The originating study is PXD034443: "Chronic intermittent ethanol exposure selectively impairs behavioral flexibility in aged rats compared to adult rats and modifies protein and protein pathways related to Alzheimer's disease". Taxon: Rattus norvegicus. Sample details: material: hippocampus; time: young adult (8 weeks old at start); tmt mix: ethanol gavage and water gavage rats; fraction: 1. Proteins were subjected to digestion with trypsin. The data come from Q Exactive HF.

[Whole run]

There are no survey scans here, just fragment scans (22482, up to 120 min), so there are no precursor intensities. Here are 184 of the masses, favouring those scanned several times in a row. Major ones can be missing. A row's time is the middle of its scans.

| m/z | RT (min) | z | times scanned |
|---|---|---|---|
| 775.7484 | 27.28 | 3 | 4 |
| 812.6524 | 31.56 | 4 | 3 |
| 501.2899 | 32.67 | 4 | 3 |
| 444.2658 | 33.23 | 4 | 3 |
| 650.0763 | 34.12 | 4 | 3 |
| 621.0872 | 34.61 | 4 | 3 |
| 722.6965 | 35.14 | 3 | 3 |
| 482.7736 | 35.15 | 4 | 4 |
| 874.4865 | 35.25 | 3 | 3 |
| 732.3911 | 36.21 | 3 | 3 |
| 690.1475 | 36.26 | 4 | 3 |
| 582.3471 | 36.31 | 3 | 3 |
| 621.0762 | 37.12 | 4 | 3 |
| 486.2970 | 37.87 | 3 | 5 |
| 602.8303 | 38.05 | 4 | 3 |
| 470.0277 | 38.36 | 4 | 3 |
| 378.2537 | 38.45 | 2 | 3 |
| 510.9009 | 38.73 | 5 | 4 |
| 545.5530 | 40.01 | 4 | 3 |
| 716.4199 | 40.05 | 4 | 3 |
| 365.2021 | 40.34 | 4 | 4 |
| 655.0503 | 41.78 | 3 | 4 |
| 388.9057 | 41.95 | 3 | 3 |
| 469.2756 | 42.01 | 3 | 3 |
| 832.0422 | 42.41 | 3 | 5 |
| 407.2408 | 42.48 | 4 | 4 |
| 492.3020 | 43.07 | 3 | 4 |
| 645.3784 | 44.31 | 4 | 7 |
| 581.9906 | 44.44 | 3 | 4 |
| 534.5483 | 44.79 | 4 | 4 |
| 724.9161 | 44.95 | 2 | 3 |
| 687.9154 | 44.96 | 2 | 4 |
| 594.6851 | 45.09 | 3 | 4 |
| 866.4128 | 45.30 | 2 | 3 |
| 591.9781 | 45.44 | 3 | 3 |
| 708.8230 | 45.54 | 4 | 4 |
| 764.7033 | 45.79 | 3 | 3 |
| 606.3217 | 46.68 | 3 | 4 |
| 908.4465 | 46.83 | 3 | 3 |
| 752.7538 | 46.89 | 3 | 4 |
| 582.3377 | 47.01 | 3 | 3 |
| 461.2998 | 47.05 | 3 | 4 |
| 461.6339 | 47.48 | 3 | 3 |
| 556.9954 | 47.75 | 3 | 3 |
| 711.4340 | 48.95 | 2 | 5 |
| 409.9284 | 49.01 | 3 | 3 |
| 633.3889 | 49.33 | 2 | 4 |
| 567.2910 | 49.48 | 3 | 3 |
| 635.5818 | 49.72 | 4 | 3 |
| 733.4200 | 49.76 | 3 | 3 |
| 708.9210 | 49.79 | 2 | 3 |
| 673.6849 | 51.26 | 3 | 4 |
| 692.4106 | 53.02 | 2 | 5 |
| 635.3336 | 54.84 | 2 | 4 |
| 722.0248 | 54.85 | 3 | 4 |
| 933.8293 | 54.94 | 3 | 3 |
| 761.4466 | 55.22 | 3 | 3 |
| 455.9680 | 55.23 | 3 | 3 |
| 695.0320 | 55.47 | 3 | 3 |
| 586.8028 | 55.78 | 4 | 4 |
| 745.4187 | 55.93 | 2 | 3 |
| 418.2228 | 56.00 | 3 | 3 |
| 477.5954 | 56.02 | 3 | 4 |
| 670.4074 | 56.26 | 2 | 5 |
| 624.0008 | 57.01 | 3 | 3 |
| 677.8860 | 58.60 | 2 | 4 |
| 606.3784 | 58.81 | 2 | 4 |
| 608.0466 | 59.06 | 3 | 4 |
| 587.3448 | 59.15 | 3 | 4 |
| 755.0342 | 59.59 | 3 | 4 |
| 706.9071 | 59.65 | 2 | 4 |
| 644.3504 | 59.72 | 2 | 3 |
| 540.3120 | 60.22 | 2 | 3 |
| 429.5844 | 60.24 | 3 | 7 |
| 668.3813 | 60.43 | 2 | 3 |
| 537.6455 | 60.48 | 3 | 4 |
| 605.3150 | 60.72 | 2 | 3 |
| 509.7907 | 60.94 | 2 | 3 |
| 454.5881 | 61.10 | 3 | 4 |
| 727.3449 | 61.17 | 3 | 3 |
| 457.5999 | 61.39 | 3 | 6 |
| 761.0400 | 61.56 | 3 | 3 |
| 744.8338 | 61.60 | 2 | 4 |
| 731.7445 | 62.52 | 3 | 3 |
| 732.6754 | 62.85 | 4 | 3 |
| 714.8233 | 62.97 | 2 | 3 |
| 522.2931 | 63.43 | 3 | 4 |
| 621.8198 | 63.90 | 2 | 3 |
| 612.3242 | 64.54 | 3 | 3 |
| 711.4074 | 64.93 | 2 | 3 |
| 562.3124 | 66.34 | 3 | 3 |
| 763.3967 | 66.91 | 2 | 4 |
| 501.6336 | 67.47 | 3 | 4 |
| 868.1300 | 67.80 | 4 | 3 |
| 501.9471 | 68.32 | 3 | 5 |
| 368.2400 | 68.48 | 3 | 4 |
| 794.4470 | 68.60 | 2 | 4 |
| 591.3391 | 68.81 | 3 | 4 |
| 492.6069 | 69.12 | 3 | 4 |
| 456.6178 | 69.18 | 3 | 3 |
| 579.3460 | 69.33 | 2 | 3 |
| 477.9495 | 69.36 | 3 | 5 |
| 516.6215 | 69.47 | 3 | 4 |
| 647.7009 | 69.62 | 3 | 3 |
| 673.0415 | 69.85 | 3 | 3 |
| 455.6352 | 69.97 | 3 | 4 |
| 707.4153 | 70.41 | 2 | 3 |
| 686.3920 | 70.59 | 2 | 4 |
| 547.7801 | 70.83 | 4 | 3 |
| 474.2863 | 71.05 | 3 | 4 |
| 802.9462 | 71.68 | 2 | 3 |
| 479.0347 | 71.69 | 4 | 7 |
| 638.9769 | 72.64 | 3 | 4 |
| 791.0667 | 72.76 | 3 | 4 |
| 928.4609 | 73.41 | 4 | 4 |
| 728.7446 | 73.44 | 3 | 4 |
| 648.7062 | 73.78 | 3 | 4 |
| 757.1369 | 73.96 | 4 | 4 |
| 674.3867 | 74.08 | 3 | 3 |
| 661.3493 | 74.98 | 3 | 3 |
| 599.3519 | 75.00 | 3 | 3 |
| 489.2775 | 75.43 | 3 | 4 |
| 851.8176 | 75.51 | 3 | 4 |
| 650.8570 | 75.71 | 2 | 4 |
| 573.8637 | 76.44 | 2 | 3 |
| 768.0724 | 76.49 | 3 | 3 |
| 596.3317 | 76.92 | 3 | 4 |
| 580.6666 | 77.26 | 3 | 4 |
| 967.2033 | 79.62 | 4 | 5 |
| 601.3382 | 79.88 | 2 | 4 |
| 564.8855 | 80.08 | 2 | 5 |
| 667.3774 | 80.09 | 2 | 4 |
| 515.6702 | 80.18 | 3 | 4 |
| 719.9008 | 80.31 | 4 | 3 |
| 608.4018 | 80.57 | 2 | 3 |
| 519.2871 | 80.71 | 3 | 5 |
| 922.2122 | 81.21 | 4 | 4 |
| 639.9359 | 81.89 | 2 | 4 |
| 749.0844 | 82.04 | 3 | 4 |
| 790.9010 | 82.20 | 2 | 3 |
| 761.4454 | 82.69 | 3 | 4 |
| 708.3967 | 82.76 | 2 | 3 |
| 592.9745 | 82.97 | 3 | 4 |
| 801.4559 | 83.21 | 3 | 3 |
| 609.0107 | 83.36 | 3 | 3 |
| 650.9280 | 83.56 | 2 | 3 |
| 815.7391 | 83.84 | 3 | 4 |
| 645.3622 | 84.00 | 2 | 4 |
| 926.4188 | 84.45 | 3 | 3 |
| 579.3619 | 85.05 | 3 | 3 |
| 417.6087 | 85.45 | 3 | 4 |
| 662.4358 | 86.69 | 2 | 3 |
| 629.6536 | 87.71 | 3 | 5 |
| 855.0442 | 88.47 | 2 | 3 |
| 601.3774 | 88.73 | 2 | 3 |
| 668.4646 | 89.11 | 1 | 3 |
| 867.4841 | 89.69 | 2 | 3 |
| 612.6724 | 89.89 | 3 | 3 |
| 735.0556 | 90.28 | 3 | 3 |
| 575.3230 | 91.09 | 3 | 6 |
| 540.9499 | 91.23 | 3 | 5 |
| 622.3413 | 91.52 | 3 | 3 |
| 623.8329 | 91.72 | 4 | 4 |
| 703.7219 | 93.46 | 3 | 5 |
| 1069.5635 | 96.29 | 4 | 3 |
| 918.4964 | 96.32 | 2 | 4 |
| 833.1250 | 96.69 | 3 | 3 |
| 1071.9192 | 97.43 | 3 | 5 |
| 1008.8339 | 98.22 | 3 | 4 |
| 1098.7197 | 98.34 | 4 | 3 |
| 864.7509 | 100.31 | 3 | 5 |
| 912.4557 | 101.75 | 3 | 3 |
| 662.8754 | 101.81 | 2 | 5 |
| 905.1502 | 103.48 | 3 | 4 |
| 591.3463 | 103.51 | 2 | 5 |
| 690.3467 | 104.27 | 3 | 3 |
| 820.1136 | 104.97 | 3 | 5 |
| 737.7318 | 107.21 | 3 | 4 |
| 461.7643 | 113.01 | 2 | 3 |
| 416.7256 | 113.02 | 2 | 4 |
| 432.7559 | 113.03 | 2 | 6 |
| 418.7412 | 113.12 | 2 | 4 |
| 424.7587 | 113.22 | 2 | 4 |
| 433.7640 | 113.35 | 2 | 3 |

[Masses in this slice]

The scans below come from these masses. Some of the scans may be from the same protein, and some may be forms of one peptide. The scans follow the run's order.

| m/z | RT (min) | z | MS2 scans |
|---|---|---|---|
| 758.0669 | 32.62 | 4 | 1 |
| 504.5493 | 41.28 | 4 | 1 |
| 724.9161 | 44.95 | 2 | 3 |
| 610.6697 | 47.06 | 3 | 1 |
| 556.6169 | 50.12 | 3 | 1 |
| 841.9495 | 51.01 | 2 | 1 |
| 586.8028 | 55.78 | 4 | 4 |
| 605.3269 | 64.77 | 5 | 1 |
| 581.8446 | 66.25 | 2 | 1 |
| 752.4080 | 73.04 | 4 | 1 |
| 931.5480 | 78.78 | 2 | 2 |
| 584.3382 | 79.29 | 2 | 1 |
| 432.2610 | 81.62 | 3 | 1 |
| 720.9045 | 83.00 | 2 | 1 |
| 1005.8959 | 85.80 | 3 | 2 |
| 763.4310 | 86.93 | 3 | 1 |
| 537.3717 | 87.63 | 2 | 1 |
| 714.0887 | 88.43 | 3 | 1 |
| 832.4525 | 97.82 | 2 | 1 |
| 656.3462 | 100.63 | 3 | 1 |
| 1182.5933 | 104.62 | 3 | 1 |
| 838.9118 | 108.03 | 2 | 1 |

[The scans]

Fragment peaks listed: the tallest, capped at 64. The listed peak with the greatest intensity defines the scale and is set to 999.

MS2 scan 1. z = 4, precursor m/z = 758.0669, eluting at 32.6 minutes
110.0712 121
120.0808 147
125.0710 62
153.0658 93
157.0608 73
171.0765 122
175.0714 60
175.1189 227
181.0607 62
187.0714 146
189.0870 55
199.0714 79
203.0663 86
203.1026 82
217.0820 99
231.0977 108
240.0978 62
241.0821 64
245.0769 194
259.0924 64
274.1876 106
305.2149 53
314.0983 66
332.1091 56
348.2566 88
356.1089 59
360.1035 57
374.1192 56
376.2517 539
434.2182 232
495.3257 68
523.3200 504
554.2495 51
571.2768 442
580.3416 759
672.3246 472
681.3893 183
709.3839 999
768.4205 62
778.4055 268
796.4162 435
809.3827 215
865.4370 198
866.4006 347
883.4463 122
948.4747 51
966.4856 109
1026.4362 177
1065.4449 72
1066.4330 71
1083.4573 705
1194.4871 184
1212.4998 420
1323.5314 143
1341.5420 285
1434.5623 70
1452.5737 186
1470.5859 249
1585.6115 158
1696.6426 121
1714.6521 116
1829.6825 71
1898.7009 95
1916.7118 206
Proposed sequence: (tmtpro)-AFGESSTESDEDEEEGC(cam)GHTHC(cam)VR (near certain, 99%)
Explained peaks:
709.3839: b4
580.3416: b3
1083.4573: y9
376.2517: b1
523.3200: b2
672.3246: y5
571.2768: y4
796.4162: b5
1212.4998: y10
866.4006: y7
1341.5420: y11
778.4055: b5-H2O
1470.5859: y12
434.2182: y3
175.1189: y1
809.3827: y6
1916.7118: y16
865.4370: b6-H2O
245.0769: DE internal
1452.5737: y12-H2O
1194.4871: y10-H2O
681.3893: a4
1026.4362: y8
1585.6115: y13
120.0808: immonium F
187.0714: GE internal
1323.5314: y11-H2O
883.4463: b6
171.0765: ST-H2O internal
110.0712: immonium H
1696.6426: y14-H2O
1714.6521: y14
966.4856: b7-H2O
231.0977: TE internal
274.1876: y2
217.0820: ES internal
1898.7009: y16-H2O
348.2566: a1
203.0663: SD internal
203.1026: TE-CO internal
199.0714: ES-H2O internal
157.0608: SS-H2O internal
1065.4449: y9-H2O
1829.6825: y15
1066.4330: y9-NH3
495.3257: a2
314.0983: ESD-H2O internal
241.0821: EE-H2O internal
259.0924: EE internal
768.4205: a5
175.0714: SS internal
356.1089: EDE-H2O internal
360.1035: DED internal
374.1192: EDE internal
332.1091: ESD internal
189.0870: ST internal
305.2149: tag ion
554.2495: y4-NH3

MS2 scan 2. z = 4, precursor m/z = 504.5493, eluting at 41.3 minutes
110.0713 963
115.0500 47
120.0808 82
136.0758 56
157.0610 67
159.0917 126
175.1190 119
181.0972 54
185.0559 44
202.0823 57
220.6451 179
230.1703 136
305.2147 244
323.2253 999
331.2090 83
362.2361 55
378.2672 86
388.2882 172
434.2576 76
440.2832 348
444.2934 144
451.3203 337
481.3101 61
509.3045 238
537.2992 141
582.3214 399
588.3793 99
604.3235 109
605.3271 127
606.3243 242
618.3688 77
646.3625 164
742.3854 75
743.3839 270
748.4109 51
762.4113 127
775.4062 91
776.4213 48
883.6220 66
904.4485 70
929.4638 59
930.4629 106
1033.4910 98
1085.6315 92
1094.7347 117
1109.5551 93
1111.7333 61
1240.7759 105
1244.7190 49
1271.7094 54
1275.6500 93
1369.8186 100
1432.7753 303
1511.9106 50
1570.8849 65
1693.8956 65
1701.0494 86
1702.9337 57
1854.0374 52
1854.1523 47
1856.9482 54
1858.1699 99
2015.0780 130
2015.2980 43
Proposed sequence: (tmtpro)-GFHEEEVK(tmtpro)K(tmtpro) (near certain, 99%)
Explained peaks:
110.0713: immonium H
451.3203: y1
305.2147: tag ion
509.3045: b2
646.3625: b3
1240.7759: y5
1369.8186: y6
1033.4910: b6
775.4062: b4
120.0808: immonium F
618.3688: a3
904.4485: b5
883.6220: y2
1111.7333: y4
481.3101: a2
362.2361: b1

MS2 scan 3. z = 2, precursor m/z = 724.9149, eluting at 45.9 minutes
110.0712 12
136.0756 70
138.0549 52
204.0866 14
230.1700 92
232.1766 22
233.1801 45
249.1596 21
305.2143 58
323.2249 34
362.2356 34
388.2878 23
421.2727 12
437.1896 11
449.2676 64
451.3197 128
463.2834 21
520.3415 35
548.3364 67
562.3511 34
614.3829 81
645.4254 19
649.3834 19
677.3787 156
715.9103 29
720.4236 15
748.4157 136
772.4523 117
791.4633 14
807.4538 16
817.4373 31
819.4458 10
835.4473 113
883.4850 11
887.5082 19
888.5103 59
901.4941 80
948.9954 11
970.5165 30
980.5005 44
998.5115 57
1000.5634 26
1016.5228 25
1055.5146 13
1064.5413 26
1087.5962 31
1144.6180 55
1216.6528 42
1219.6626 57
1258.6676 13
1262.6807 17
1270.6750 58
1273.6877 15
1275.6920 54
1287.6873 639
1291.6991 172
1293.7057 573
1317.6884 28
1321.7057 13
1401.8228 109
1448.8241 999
Proposed sequence: (tmtpro)-GSVEASYK(tmtpro) (near certain, 99%)
Explained peaks:
1448.8241: parent
677.3787: b4
748.4157: b5
451.3197: y1
772.4523: y4
835.4473: b6
614.3829: y2
901.4941: y5
136.0756: immonium Y
548.3364: b3
449.2676: b2
305.2143: tag ion
998.5115: b7
980.5005: b7-H2O
520.3415: a3
362.2356: b1
817.4373: b6-H2O
1087.5962: y7
970.5165: a7
715.9103: parent-H2O^2
1000.5634: y6
649.3834: a4
807.4538: a6
720.4236: a5
421.2727: a2
883.4850: y5-H2O

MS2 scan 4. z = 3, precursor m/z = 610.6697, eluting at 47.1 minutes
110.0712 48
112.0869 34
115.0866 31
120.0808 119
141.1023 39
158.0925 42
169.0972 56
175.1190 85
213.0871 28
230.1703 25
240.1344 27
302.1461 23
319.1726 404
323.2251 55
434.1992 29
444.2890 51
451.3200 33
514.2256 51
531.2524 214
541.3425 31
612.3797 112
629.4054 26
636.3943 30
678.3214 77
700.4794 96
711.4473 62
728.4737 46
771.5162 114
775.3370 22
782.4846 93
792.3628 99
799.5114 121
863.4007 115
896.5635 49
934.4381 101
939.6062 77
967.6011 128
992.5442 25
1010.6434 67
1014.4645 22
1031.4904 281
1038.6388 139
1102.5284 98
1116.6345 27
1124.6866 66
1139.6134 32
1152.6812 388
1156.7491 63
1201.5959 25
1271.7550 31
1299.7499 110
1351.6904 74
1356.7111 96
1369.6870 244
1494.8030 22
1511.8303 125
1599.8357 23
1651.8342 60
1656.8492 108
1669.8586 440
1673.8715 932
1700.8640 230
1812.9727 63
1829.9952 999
Proposed sequence: (tmtpro)-RPAVAPAANFPDSGR (near certain, 99%)
Explained peaks:
1829.9952: parent
319.1726: y3
1152.6812: b9
1031.4904: y10
1369.6870: y14
531.2524: y5
1038.6388: b8
967.6011: b7
1511.8303: b12
799.5114: b5
120.0808: immonium F
863.4007: y8
771.5162: a5
612.3797: b3-NH3
1299.7499: b10
934.4381: y9
792.3628: y7
1102.5284: y11
700.4794: a4
782.4846: b5-NH3
175.1190: y1
678.3214: y6
939.6062: a7
1010.6434: a8
1124.6866: a9
711.4473: b4-NH3
169.0972: PA internal
514.2256: y5-NH3
896.5635: b6
728.4737: b4
158.0925: y1-NH3
141.1023: PA-CO internal
112.0869: immonium R-NH3
541.3425: b2-NH3
1271.7550: a10
434.1992: y4
213.0871: PD internal
240.1344: APA internal
629.4054: b3
1201.5959: y12
302.1461: y3-NH3
1494.8030: b12-NH3
1014.4645: y10-NH3
775.3370: y7-NH3

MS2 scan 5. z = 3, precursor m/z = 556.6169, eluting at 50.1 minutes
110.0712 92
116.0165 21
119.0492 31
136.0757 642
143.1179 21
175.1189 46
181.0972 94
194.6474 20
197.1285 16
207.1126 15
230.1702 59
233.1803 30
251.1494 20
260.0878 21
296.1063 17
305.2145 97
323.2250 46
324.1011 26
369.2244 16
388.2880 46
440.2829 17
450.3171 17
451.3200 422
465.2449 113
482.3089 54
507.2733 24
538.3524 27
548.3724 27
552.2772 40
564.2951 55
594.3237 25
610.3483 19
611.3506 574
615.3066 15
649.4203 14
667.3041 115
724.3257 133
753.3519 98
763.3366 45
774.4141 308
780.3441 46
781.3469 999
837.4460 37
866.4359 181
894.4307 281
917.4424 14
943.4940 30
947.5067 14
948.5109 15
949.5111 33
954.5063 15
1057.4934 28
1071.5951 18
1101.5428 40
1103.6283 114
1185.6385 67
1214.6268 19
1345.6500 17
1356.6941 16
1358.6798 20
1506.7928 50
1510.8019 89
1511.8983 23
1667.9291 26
Proposed sequence: (tmtpro)-C(cam)SDGGIYC(cam)K(tmtpro) (near certain, 99%)
Explained peaks:
781.3469: b5
136.0757: immonium Y
611.3506: y2
451.3200: y1
774.4141: y3
894.4307: b6
866.4359: a6
724.3257: b4
667.3041: b3
465.2449: b1
753.3519: a5
305.2145: tag ion
763.3366: b5-H2O
552.2772: b2
1057.4934: b7
324.1011: YC(cam) internal
594.3237: y2-NH3
260.0878: SDG internal
296.1063: YC(cam)-CO internal

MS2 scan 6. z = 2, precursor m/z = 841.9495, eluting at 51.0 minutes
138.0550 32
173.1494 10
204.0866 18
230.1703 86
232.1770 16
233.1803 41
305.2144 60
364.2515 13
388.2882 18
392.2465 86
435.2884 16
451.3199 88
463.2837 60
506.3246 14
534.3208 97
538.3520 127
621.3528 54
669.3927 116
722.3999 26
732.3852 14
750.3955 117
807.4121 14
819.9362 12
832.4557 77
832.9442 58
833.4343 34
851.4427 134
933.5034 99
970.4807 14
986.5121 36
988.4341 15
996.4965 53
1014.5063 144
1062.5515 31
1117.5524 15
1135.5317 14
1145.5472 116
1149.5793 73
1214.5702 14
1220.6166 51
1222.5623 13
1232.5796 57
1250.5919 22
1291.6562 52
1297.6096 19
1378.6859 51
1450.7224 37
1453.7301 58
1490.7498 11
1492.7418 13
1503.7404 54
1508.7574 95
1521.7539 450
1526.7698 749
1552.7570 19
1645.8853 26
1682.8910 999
Proposed sequence: (tmtpro)-SAASETYMSK(tmtpro) (near certain, 99%)
Explained peaks:
1682.8910: parent
1014.5063: b7
851.4427: b6
538.3520: y2
750.3955: b5
1145.5472: b8
669.3927: y3
933.5034: y5
534.3208: b3
451.3199: y1
392.2465: b1
832.4557: y4
1149.5793: y7
463.2837: b2
305.2144: tag ion
832.9442: parent-H2O^2
1232.5796: b9
621.3528: b4
996.4965: b7-H2O
1291.6562: y9
1220.6166: y8
986.5121: a7
833.4343: parent-NH3^2
1062.5515: y6
722.3999: a5
435.2884: a2
1117.5524: a8
732.3852: b5-H2O
506.3246: a3
1214.5702: b9-H2O
364.2515: a1

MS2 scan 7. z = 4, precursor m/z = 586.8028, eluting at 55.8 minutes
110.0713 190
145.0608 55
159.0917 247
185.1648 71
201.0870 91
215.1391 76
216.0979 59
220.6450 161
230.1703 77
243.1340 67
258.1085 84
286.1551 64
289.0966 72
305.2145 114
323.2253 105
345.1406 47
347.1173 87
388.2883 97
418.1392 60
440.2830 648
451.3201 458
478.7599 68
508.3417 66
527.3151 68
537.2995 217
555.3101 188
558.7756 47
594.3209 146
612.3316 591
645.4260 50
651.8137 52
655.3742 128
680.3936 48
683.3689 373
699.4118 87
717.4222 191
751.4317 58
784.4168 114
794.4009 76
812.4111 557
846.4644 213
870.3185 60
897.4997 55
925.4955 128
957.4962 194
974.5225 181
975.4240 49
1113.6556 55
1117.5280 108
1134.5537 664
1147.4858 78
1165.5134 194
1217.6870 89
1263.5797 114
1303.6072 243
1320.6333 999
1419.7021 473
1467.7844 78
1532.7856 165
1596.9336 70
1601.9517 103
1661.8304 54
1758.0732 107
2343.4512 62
Proposed sequence: (tmtpro)-YSGAELVWC(cam)QEEHK(tmtpro) (near certain, 99%)
Explained peaks:
1320.6333: y7
1134.5537: y6
440.2830: a1
612.3316: b3
812.4111: b5
1419.7021: y8
451.3201: y1
683.3689: b4
159.0917: immonium W
1303.6072: y7-NH3
537.2995: b2-H2O
846.4644: y4
957.4962: y5-NH3
717.4222: y3
110.0713: immonium H
555.3101: b2
974.5225: y5
1532.7856: y9
594.3209: b3-H2O
925.4955: b6
655.3742: a4
305.2145: tag ion
784.4168: a5
1117.5280: y6-NH3
201.0870: AE internal
347.1173: WC(cam) internal
699.4118: y3-H2O
258.1085: QE internal
215.1391: EL-CO internal
794.4009: b5-H2O
289.0966: C(cam)Q internal
478.7599: y5-H2O^2
527.3151: a2
243.1340: EL internal
286.1551: VW internal
418.1392: C(cam)QE internal
216.0979: SGA internal
145.0608: SG internal
897.4997: a6
1661.8304: y10
651.8137: y7-H2O^2
345.1406: SGAE internal
558.7756: y6-H2O^2

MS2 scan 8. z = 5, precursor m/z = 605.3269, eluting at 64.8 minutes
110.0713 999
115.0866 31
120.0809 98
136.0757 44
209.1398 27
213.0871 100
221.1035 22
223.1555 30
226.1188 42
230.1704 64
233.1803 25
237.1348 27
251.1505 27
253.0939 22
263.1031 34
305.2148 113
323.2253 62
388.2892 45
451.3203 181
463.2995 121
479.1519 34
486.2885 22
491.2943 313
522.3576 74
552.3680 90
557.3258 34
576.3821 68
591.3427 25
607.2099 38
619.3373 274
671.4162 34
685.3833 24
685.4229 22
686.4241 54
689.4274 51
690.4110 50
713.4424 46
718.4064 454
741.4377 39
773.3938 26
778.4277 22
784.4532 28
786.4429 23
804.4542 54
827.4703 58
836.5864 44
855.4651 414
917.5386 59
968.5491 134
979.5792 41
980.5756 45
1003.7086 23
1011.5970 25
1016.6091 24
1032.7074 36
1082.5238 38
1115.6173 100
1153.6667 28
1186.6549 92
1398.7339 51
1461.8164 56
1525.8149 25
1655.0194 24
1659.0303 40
Proposed sequence: (tmtpro)-GGAEVHIFAPDVPQM(ox)HVIDHTK(tmtpro) (near certain, 99%)
Explained peaks:
110.0713: immonium H
718.4064: b5
855.4651: b6
619.3373: b4
451.3203: y1
968.5491: b7
305.2148: tag ion
1115.6173: b8
213.0871: PD internal
120.0809: immonium F
1186.6549: b9
552.3680: y2
917.5386: y5
827.4703: a6
1461.8164: y10-CH4SO
804.4542: y4
689.4274: y3
1398.7339: b11
690.4110: a5
226.1188: PQ internal
671.4162: y3-H2O
223.1555: HI-CO internal
1153.6667: y7
209.1398: VH-CO internal
251.1505: HI internal
237.1348: VH internal
591.3427: a4
1525.8149: y10
1016.6091: y6
786.4429: y4-H2O
253.0939: DH internal

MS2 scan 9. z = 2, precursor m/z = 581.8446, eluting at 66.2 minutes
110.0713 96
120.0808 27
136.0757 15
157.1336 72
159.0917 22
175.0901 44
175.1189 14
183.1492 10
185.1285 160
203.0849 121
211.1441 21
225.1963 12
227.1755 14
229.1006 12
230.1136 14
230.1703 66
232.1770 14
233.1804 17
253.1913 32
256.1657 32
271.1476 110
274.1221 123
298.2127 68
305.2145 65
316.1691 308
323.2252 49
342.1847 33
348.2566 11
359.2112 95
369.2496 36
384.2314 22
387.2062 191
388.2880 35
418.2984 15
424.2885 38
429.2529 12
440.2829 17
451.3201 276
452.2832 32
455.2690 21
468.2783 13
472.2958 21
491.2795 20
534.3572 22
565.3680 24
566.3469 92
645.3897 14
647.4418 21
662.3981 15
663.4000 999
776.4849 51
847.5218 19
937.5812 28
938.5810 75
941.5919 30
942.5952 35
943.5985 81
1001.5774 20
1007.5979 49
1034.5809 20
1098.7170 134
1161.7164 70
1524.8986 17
Proposed sequence: LAMAIPDK(tmtpro) (near certain, 99%)
Explained peaks:
663.4000: y3
316.1691: b3
451.3201: y1
387.2062: b4
185.1285: b2
274.1221: AMA internal
203.0849: AM internal
359.2112: a4
566.3469: y2
157.1336: a2
305.2145: tag ion
776.4849: y4
175.0901: AM-CO internal
211.1441: IP internal
847.5218: y5
645.3897: y3-H2O
183.1492: IP-CO internal

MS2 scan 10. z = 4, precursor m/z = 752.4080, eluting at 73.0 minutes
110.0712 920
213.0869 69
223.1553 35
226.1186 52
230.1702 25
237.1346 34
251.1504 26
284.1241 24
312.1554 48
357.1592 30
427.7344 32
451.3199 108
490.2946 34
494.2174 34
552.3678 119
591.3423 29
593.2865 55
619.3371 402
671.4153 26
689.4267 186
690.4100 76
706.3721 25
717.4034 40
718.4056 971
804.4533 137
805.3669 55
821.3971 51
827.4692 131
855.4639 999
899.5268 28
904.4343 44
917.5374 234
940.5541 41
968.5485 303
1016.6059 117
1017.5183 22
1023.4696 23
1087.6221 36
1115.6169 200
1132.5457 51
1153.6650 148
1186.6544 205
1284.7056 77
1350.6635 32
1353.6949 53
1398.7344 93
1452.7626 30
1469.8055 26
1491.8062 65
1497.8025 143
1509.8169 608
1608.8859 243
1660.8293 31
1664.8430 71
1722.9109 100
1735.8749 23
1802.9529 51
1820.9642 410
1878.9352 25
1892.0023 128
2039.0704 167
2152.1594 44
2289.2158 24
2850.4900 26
Compared with scan 8, the neutral mass is about 16.00 Da lighter. Shared peaks include scan 8's b11, y1, y2, y3, y4, y5, y6 and y7. Shifted by that mass: scan 8's y10 to 1509.8169.
Proposed sequence: (tmtpro)-GGAEVHIFAPDVPQMHVIDHTK(tmtpro) (near certain, 99%)
Explained peaks:
855.4639: b6
718.4056: b5
110.0712: immonium H
1509.8169: y10
1820.9642: y13
619.3371: b4
968.5485: b7
1608.8859: y11
917.5374: y5
1186.6544: b9
1115.6169: b8
689.4267: y3
2039.0704: y15
1153.6650: y7
1497.8025: b12
804.4533: y4
827.4692: a6
1892.0023: y14
552.3678: y2
1016.6059: y6
451.3199: y1
1722.9109: b14
1398.7344: b11
1284.7056: y8
690.4100: a5
213.0869: PD internal
1491.8062: y10-H2O
593.2865: PQMHV internal
226.1186: PQ internal
1802.9529: y13-H2O
312.1554: PDV internal
2152.1594: y16
940.5541: a7
1087.6221: a8
223.1553: HI-CO internal
490.2946: b3
237.1346: VH internal
494.2174: PQMH internal
357.1592: PQM internal
591.3423: a4
899.5268: y5-H2O
1469.8055: a12
671.4153: y3-H2O
251.1504: HI internal
706.3721: PQMHVI internal
284.1241: APD internal
2289.2158: y17

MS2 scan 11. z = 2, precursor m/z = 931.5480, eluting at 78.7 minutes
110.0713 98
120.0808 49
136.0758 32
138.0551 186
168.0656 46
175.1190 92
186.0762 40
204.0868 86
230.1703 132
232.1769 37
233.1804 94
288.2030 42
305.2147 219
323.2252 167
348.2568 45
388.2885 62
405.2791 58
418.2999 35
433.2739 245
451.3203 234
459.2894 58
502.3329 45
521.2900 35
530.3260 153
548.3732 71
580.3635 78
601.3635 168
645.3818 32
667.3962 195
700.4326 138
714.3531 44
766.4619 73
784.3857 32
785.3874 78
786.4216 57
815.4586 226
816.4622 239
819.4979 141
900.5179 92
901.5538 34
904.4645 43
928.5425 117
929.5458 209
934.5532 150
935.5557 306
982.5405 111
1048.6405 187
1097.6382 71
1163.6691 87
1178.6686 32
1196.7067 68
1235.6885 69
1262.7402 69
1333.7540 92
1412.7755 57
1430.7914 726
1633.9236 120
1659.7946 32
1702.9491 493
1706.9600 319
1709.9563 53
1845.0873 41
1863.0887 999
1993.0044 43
Proposed sequence: (tmtpro)-PGAAVDLPAVSEK(tmtpro) (near certain, 99%)
Explained peaks:
816.4622: b6 M+1
451.3203: y1
815.4586: b6
305.2147: tag ion
667.3962: y3
601.3635: b4
530.3260: b3
934.5532: y6
819.4979: y5-H2O
700.4326: b5
928.5425: b7
580.3635: y2
766.4619: y4
459.2894: b2
502.3329: a3

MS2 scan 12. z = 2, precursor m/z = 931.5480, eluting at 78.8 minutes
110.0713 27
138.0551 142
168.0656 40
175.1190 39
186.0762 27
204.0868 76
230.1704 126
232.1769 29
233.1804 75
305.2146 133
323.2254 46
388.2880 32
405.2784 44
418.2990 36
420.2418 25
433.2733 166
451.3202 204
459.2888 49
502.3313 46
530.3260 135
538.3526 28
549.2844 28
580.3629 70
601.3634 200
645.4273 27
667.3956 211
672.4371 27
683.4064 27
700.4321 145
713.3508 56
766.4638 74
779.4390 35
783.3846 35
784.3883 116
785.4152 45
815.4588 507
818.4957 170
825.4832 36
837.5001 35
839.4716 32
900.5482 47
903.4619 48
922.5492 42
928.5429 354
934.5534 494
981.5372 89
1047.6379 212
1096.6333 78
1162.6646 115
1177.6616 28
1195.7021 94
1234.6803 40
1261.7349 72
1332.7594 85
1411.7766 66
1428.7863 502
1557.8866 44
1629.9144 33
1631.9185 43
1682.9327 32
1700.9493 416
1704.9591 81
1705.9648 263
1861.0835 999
Same precursor as scan 11 and at about the same time. Shared peaks include that scan's b5, b6, b7, y1, y2, y3, y4 and y6.
Proposed sequence: (tmtpro)-PGAAVDLPAVSEK(tmtpro) (near certain, 99%)
Explained peaks:
815.4588: b6
934.5534: y6
928.5429: b7
1047.6379: y7
667.3956: y3
451.3202: y1
601.3634: b4
700.4321: b5
530.3260: b3
305.2146: tag ion
1162.6646: y8
1195.7021: b10
1332.7594: y10
1096.6333: b9
766.4638: y4
1261.7349: y9
580.3629: y2
1411.7766: b12
459.2888: b2
900.5482: a7
502.3313: a3
922.5492: parent-H2O^2
837.5001: y5
672.4371: a5

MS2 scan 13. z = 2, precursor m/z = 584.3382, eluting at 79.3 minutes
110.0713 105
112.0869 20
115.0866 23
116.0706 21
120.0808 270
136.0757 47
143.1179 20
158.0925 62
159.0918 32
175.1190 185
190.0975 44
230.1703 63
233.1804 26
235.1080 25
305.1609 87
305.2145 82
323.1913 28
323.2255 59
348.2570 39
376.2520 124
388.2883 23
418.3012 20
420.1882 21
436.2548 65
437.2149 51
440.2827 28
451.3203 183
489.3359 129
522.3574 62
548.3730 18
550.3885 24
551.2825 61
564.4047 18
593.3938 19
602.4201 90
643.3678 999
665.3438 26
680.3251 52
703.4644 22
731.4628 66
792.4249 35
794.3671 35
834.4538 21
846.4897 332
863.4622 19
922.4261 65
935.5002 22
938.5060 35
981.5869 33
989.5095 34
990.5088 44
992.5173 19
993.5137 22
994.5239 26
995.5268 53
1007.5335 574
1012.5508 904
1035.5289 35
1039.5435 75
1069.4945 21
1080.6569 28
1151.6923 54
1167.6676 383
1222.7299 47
Proposed sequence: (tmtpro)-ALLEDFR (near certain, 99%)
Explained peaks:
1167.6676: parent
846.4897: b5
120.0808: immonium F
175.1190: y1
489.3359: b2
376.2520: b1
602.4201: b3
305.1609: y2-NH3
305.2145: tag ion
731.4628: b4
158.0925: y1-NH3
437.2149: y3
348.2570: a1
792.4249: y6
703.4644: a4
420.1882: y3-NH3
112.0869: immonium R-NH3

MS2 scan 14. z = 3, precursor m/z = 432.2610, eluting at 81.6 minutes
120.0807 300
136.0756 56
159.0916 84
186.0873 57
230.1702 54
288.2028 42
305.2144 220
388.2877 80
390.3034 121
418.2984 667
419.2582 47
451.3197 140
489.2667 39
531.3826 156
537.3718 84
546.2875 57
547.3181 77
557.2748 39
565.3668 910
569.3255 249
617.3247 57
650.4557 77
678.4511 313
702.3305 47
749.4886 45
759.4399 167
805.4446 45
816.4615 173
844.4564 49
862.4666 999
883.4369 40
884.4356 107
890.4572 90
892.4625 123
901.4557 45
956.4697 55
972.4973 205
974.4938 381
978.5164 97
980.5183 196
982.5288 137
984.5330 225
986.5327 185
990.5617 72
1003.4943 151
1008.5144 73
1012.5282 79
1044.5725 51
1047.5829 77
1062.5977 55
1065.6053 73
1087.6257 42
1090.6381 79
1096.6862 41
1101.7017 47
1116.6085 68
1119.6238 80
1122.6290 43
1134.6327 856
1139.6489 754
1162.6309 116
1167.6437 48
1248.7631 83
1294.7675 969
Proposed sequence: (tmtpro)-LLFEELAR (likely, 80%)
Explained peaks:
1294.7675: parent
418.2984: b1
678.4511: b3
120.0807: immonium F
305.2144: tag ion
531.3826: b2
390.3034: a1
650.4557: a3
617.3247: y5

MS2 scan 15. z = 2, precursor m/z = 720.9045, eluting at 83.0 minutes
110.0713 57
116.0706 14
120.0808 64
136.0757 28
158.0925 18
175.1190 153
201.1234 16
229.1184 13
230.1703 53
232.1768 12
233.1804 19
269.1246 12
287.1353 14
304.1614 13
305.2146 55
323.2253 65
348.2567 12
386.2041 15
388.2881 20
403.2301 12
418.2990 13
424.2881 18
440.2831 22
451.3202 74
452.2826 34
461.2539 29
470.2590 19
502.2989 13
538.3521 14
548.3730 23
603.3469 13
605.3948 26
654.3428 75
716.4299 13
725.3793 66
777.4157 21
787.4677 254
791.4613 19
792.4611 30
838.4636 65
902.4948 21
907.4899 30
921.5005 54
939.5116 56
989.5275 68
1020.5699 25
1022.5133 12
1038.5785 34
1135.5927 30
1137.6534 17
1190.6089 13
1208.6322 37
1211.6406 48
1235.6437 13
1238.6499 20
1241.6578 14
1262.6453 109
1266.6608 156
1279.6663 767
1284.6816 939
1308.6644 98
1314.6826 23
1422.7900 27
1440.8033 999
Proposed sequence: (tmtpro)-FSDALTVVER (near certain, 99%)
Explained peaks:
1440.8033: parent
787.4677: y7
175.1190: y1
654.3428: b3
989.5275: y9
725.3793: b4
838.4636: b5
120.0808: immonium F
939.5116: b6
305.2146: tag ion
921.5005: b6-H2O
1038.5785: b7
452.2826: b1
1020.5699: b7-H2O
902.4948: y8
424.2881: a1
158.0925: y1-NH3
1137.6534: b8
386.2041: y3-NH3
287.1353: y2-NH3
502.2989: y4
603.3469: y5
716.4299: y6
304.1614: y2
403.2301: y3

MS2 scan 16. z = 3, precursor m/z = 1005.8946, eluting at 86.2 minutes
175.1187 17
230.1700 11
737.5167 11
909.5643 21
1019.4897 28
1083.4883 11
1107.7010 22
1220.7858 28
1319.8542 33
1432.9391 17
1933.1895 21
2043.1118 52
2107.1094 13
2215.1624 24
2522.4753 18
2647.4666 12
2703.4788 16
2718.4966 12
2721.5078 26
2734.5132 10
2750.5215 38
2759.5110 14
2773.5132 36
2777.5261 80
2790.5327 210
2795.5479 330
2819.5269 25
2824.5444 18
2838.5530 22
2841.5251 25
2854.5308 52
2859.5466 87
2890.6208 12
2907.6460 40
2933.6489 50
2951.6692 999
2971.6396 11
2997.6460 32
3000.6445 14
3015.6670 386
Proposed sequence: (tmtpro)-K(tmtpro)GDVVIVLTGWRPGSGFTNTM(ox)R (very likely, 90%)
Explained peaks:
3015.6670: parent
2043.1118: y19-CH4SO
1319.8542: b7
1019.4897: y10-CH4SO
1220.7858: b6
2215.1624: y21-CH4SO
1107.7010: b5
1933.1895: b12
909.5643: b3
2824.5444: b21-NH3
175.1187: y1
1432.9391: b8
2107.1094: y19
1083.4883: y10
737.5167: b1

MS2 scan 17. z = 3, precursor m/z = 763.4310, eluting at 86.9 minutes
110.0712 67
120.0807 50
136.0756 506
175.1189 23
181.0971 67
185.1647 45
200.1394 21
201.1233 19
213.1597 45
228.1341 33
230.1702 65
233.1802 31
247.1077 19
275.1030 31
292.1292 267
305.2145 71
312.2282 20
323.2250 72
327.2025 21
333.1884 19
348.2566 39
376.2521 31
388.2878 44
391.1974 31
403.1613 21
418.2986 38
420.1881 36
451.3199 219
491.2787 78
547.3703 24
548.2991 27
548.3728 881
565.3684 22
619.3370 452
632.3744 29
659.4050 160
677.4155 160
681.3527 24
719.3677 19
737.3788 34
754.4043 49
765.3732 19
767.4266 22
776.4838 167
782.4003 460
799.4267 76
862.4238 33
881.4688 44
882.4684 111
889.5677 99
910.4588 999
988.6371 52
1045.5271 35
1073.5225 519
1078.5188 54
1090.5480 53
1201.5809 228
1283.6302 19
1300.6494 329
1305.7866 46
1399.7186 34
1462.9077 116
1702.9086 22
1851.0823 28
Proposed sequence: (tmtpro)-ADQYQYQVVLVEPK(tmtpro) (near certain, 99%)
Explained peaks:
910.4588: b5
548.3728: y2
1073.5225: b6
136.0756: immonium Y
782.4003: b4
619.3370: b3
1300.6494: b8
292.1292: QY internal
1201.5809: b7
451.3199: y1
776.4838: y4
659.4050: y3-H2O
677.4155: y3
882.4684: a5
889.5677: y5
491.2787: b2
305.2145: tag ion
988.6371: y6
754.4043: a4
213.1597: VL internal
185.1647: VL-CO internal
348.2566: a1
420.1881: QYQ internal
1045.5271: a6
1399.7186: b9
228.1341: QV internal
376.2521: b1
391.1974: YQV internal
200.1394: QV-CO internal
327.2025: QVV internal
312.2282: VVL internal
765.3732: b4-NH3
1283.6302: b8-NH3

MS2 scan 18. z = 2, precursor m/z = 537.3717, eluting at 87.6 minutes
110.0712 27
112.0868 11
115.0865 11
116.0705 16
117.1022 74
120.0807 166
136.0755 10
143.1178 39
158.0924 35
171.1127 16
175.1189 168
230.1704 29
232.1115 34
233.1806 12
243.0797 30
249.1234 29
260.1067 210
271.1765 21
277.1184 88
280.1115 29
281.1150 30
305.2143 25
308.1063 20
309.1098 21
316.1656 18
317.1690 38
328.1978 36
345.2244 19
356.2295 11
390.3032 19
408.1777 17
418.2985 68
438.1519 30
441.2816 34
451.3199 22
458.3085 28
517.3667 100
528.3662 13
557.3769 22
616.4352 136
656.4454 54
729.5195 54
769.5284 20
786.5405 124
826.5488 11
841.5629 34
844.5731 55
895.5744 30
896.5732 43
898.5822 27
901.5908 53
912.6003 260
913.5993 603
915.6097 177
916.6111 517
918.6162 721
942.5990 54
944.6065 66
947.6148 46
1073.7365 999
Proposed sequence: (tmtpro)-LVVLGIR (very likely, 90%)
Explained peaks:
1073.7365: parent
175.1189: y1
616.4352: b3
786.5405: b5
517.3667: b2
418.2985: b1
656.4454: y6
729.5195: b4
328.1978: y3-NH3
158.0924: y1-NH3
441.2816: y4-NH3
458.3085: y4
305.2143: tag ion
557.3769: y5
271.1765: y2-NH3
390.3032: a1
345.2244: y3
528.3662: parent-H2O^2
112.0868: immonium R-NH3

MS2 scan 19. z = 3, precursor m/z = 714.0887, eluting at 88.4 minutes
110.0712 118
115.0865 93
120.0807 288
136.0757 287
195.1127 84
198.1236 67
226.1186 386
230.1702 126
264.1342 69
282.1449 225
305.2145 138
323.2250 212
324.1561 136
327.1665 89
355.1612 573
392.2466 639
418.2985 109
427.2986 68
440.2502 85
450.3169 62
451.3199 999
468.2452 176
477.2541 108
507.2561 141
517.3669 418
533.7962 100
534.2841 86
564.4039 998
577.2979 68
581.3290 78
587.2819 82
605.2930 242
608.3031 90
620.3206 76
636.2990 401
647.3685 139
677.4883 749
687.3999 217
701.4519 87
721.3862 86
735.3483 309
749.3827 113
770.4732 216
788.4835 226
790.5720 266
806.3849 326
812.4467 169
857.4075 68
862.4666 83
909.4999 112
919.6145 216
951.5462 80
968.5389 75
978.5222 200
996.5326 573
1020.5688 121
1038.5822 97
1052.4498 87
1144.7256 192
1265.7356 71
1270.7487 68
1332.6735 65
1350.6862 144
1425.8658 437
Proposed sequence: (tmtpro)-SPPEPPSPQEILIK(tmtpro) (near certain, 99%)
Explained peaks:
451.3199: y1
564.4039: y2
677.4883: y3
392.2466: b1
355.1612: PQE internal
996.5326: b7
1425.8658: y10
636.2990: PPSPQE internal
226.1186: PQ internal
790.5720: y4
605.2930: PPEPPS internal
282.1449: PPS internal
919.6145: y5
978.5222: b7-H2O
1144.7256: y7
468.2452: PQEI internal
812.4467: b5
1350.6862: b10
507.2561: PPSPQ internal
305.2145: tag ion
324.1561: PPE internal
909.4999: b6
195.1127: PP internal
581.3290: PQEIL internal
968.5389: a7
264.1342: PPS-H2O internal
198.1236: PQ-CO internal
1332.6735: b10-H2O

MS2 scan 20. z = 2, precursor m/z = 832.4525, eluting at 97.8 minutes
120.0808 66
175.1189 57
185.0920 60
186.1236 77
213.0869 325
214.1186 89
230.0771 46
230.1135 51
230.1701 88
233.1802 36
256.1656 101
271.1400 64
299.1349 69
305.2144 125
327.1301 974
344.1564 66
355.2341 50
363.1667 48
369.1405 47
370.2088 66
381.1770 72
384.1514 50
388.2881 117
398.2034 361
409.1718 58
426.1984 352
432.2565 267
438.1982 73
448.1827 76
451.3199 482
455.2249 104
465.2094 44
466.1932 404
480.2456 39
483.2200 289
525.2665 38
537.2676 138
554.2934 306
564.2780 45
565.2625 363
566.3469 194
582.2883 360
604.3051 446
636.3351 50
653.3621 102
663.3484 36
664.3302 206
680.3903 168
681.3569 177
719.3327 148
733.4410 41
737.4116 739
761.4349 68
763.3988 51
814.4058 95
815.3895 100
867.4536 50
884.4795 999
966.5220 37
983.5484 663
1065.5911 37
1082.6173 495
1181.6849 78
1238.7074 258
Proposed sequence: unassigned

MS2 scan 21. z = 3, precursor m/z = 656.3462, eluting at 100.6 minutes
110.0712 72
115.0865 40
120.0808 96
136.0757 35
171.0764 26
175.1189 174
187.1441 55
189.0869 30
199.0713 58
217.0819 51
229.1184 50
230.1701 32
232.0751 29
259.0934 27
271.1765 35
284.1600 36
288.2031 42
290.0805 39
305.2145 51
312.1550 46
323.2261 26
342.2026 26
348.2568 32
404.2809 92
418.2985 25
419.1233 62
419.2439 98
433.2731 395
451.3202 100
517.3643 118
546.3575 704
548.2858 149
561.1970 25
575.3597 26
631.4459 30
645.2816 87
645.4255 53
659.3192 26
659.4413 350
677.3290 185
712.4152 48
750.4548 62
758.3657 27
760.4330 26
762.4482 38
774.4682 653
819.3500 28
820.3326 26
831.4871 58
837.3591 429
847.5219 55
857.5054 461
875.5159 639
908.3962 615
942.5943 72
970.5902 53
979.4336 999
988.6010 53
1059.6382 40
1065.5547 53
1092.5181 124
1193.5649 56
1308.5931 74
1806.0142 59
Proposed sequence: (tmtpro)-QLLDTIAAC(cam)EEMLR (near certain, 99%)
Explained peaks:
979.4336: y8
546.3575: b2
774.4682: b4
875.5159: b5
908.3962: y7
857.5054: b5-H2O
837.3591: y6
433.2731: b1
659.4413: b3
677.3290: y5
175.1189: y1
548.2858: y4
1092.5181: y9
419.2439: y3
1308.5931: y11
419.1233: C(cam)EE internal
199.0713: DT-H2O internal
1193.5649: y10
847.5219: a5
988.6010: b6
970.5902: b6-H2O
217.0819: DT internal
305.2145: tag ion
229.1184: LD internal
288.2031: y2
1059.6382: b7
290.0805: C(cam)E internal
271.1765: y2-NH3
189.0869: DT-CO internal
631.4459: a3
232.0751: AC(cam) internal
819.3500: y6-H2O
259.0934: EE internal
659.3192: y5-H2O
820.3326: y6-NH3
342.2026: LLD internal

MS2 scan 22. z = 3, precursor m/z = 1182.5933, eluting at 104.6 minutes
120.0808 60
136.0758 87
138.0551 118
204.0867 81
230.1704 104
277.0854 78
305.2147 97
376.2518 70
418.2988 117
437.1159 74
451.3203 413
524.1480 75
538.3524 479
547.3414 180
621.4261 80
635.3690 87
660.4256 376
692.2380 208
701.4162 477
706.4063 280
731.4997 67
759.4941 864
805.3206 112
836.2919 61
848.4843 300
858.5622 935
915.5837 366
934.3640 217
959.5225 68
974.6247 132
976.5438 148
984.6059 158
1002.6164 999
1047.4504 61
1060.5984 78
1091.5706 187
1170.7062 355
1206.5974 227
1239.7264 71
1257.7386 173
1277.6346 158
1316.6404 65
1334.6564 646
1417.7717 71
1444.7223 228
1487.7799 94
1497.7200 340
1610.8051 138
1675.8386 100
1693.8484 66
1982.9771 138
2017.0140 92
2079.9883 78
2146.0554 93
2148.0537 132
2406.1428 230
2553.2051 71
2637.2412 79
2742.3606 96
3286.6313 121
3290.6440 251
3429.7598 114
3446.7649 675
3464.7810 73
Proposed sequence: (tmtpro)-LELVVGSPASC(cam)M(ox)ELELYGADDQFYSK(tmtpro) (near certain, 99%)
Explained peaks:
1002.6164: b7
858.5622: b5
759.4941: b4
1334.6564: y9
538.3524: y2
701.4162: y3
451.3203: y1
660.4256: b3
915.5837: b6
1170.7062: b9
1497.7200: y10
848.4843: y4
1206.5974: y7
692.2380: PASC(cam)M(ox)E internal
1091.5706: y6
547.3414: b2
1257.7386: b10
984.6059: b7-H2O
1277.6346: y8
976.5438: y5
1610.8051: y11
974.6247: a7
418.2988: b1
1675.8386: b13-H2O
305.2147: tag ion
136.0758: immonium Y
277.0854: M(ox)E internal
524.1480: SC(cam)M(ox)E internal
437.1159: C(cam)M(ox)E internal
1417.7717: b11
1239.7264: b10-H2O
959.5225: y5-NH3
731.4997: a4
1693.8484: b13
1316.6404: y9-H2O
120.0808: immonium F

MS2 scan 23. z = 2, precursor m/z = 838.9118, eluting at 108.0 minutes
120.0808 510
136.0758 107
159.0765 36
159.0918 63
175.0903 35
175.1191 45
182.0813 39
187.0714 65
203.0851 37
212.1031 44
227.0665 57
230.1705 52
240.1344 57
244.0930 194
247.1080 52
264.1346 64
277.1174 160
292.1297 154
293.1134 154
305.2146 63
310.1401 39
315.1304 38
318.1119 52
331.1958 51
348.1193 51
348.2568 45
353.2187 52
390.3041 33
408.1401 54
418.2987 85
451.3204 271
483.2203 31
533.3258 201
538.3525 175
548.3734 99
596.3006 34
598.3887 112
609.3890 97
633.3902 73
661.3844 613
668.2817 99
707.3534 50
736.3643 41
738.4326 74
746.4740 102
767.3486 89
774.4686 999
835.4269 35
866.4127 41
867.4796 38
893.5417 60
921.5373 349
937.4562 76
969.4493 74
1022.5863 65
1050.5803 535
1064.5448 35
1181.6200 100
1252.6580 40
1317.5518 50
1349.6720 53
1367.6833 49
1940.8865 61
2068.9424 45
Proposed sequence: (tmtpro)-LDQLFEMADQY (near certain, 99%)
Explained peaks:
774.4686: b4
661.3844: b3
1050.5803: b6
120.0808: immonium F
921.5373: b5
533.3258: b2
244.0930: DQ internal
277.1174: FE internal
293.1134: y2-NH3
292.1297: y2-H2O
136.0758: immonium Y
746.4740: a4
1181.6200: b7
418.2987: b1
633.3902: a3
187.0714: AD internal
1022.5863: a6
305.2146: tag ion
893.5417: a5
408.1401: y3-NH3
1349.6720: b9-H2O
318.1119: MAD internal
1367.6833: b9
1252.6580: b8
182.0813: y1
310.1401: y2
315.1304: ADQ internal
203.0851: MA internal
159.0765: AD-CO internal
175.0903: MA-CO internal
390.3041: a1

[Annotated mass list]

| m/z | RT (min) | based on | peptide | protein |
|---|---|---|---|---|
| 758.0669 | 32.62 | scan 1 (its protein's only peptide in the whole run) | (tmtpro)-AFGESSTESDEDEEEGC(cam)GHTHC(cam)VR | Ppp1r11 (rests on one peptide) |
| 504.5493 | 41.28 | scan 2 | (tmtpro)-GFHEEEVK(tmtpro)K(tmtpro) | Echdc1 |
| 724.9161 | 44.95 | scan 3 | (tmtpro)-GSVEASYK(tmtpro) | Pkm |
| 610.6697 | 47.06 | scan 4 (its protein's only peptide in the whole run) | (tmtpro)-RPAVAPAANFPDSGR | Tpgs1 (rests on one peptide) |
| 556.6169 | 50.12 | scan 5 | (tmtpro)-C(cam)SDGGIYC(cam)K(tmtpro) | Gbe1 |
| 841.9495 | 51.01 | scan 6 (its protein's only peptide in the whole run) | (tmtpro)-SAASETYMSK(tmtpro) | Srgap3 (rests on one peptide) |
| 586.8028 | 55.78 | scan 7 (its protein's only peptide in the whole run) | (tmtpro)-YSGAELVWC(cam)QEEHK(tmtpro) | Ogdhl (rests on one peptide) |
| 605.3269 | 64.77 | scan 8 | (tmtpro)-GGAEVHIFAPDVPQM(ox)HVIDHTK(tmtpro) | ES1 protein homolog, mitochondrial (P56571) |
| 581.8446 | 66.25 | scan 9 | LAMAIPDK(tmtpro) | Gbe1 |
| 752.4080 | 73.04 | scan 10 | (tmtpro)-GGAEVHIFAPDVPQMHVIDHTK(tmtpro) | ES1 protein homolog, mitochondrial (P56571) |
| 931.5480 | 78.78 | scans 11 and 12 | (tmtpro)-PGAAVDLPAVSEK(tmtpro) | Pkm |
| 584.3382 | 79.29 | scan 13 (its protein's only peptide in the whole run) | (tmtpro)-ALLEDFR | Mtcl1 (rests on one peptide) |
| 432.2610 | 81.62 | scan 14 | (tmtpro)-LLFEELAR (uncertain) | Pkm, if the peptide is right |
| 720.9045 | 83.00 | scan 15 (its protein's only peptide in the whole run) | (tmtpro)-FSDALTVVER | Xpo6 (rests on one peptide) |
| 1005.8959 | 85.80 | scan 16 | (tmtpro)-K(tmtpro)GDVVIVLTGWRPGSGFTNTM(ox)R | Pkm |
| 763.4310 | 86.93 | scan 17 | (tmtpro)-ADQYQYQVVLVEPK(tmtpro) | Cnp |
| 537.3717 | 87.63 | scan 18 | (tmtpro)-LVVLGIR | - |
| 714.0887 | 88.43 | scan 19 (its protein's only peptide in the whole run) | (tmtpro)-SPPEPPSPQEILIK(tmtpro) | Fam171a2 (rests on one peptide) |
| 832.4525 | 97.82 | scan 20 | no label | - |
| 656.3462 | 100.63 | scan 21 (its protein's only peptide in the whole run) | (tmtpro)-QLLDTIAAC(cam)EEMLR | C5h1orf122 (rests on one peptide) |
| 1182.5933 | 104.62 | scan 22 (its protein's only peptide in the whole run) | (tmtpro)-LELVVGSPASC(cam)M(ox)ELELYGADDQFYSK(tmtpro) | Tbcb (rests on one peptide) |
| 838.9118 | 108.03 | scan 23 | (tmtpro)-LDQLFEMADQY | Cnp |

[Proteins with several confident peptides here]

- Scans 3, 11, 12 and 16: 3 peptides of Pyruvate kinase PKM (Pkm, P11980). These scans cover residues 212-224, 415-422 and 505-526 of its 531 residues. Scan 14 may belong here too.
- Scans 5 and 9: 2 peptides of 1,4-alpha-glucan branching enzyme (Gbe1, A0A0G2JTB2). These scans cover residues 81-89 and 435-442 of its 727 residues.
- Scans 17 and 23: 2 peptides of 2',3'-cyclic-nucleotide 3'-phosphodiesterase (Cnp, P13233). These scans cover residues 130-150 of its 420 residues.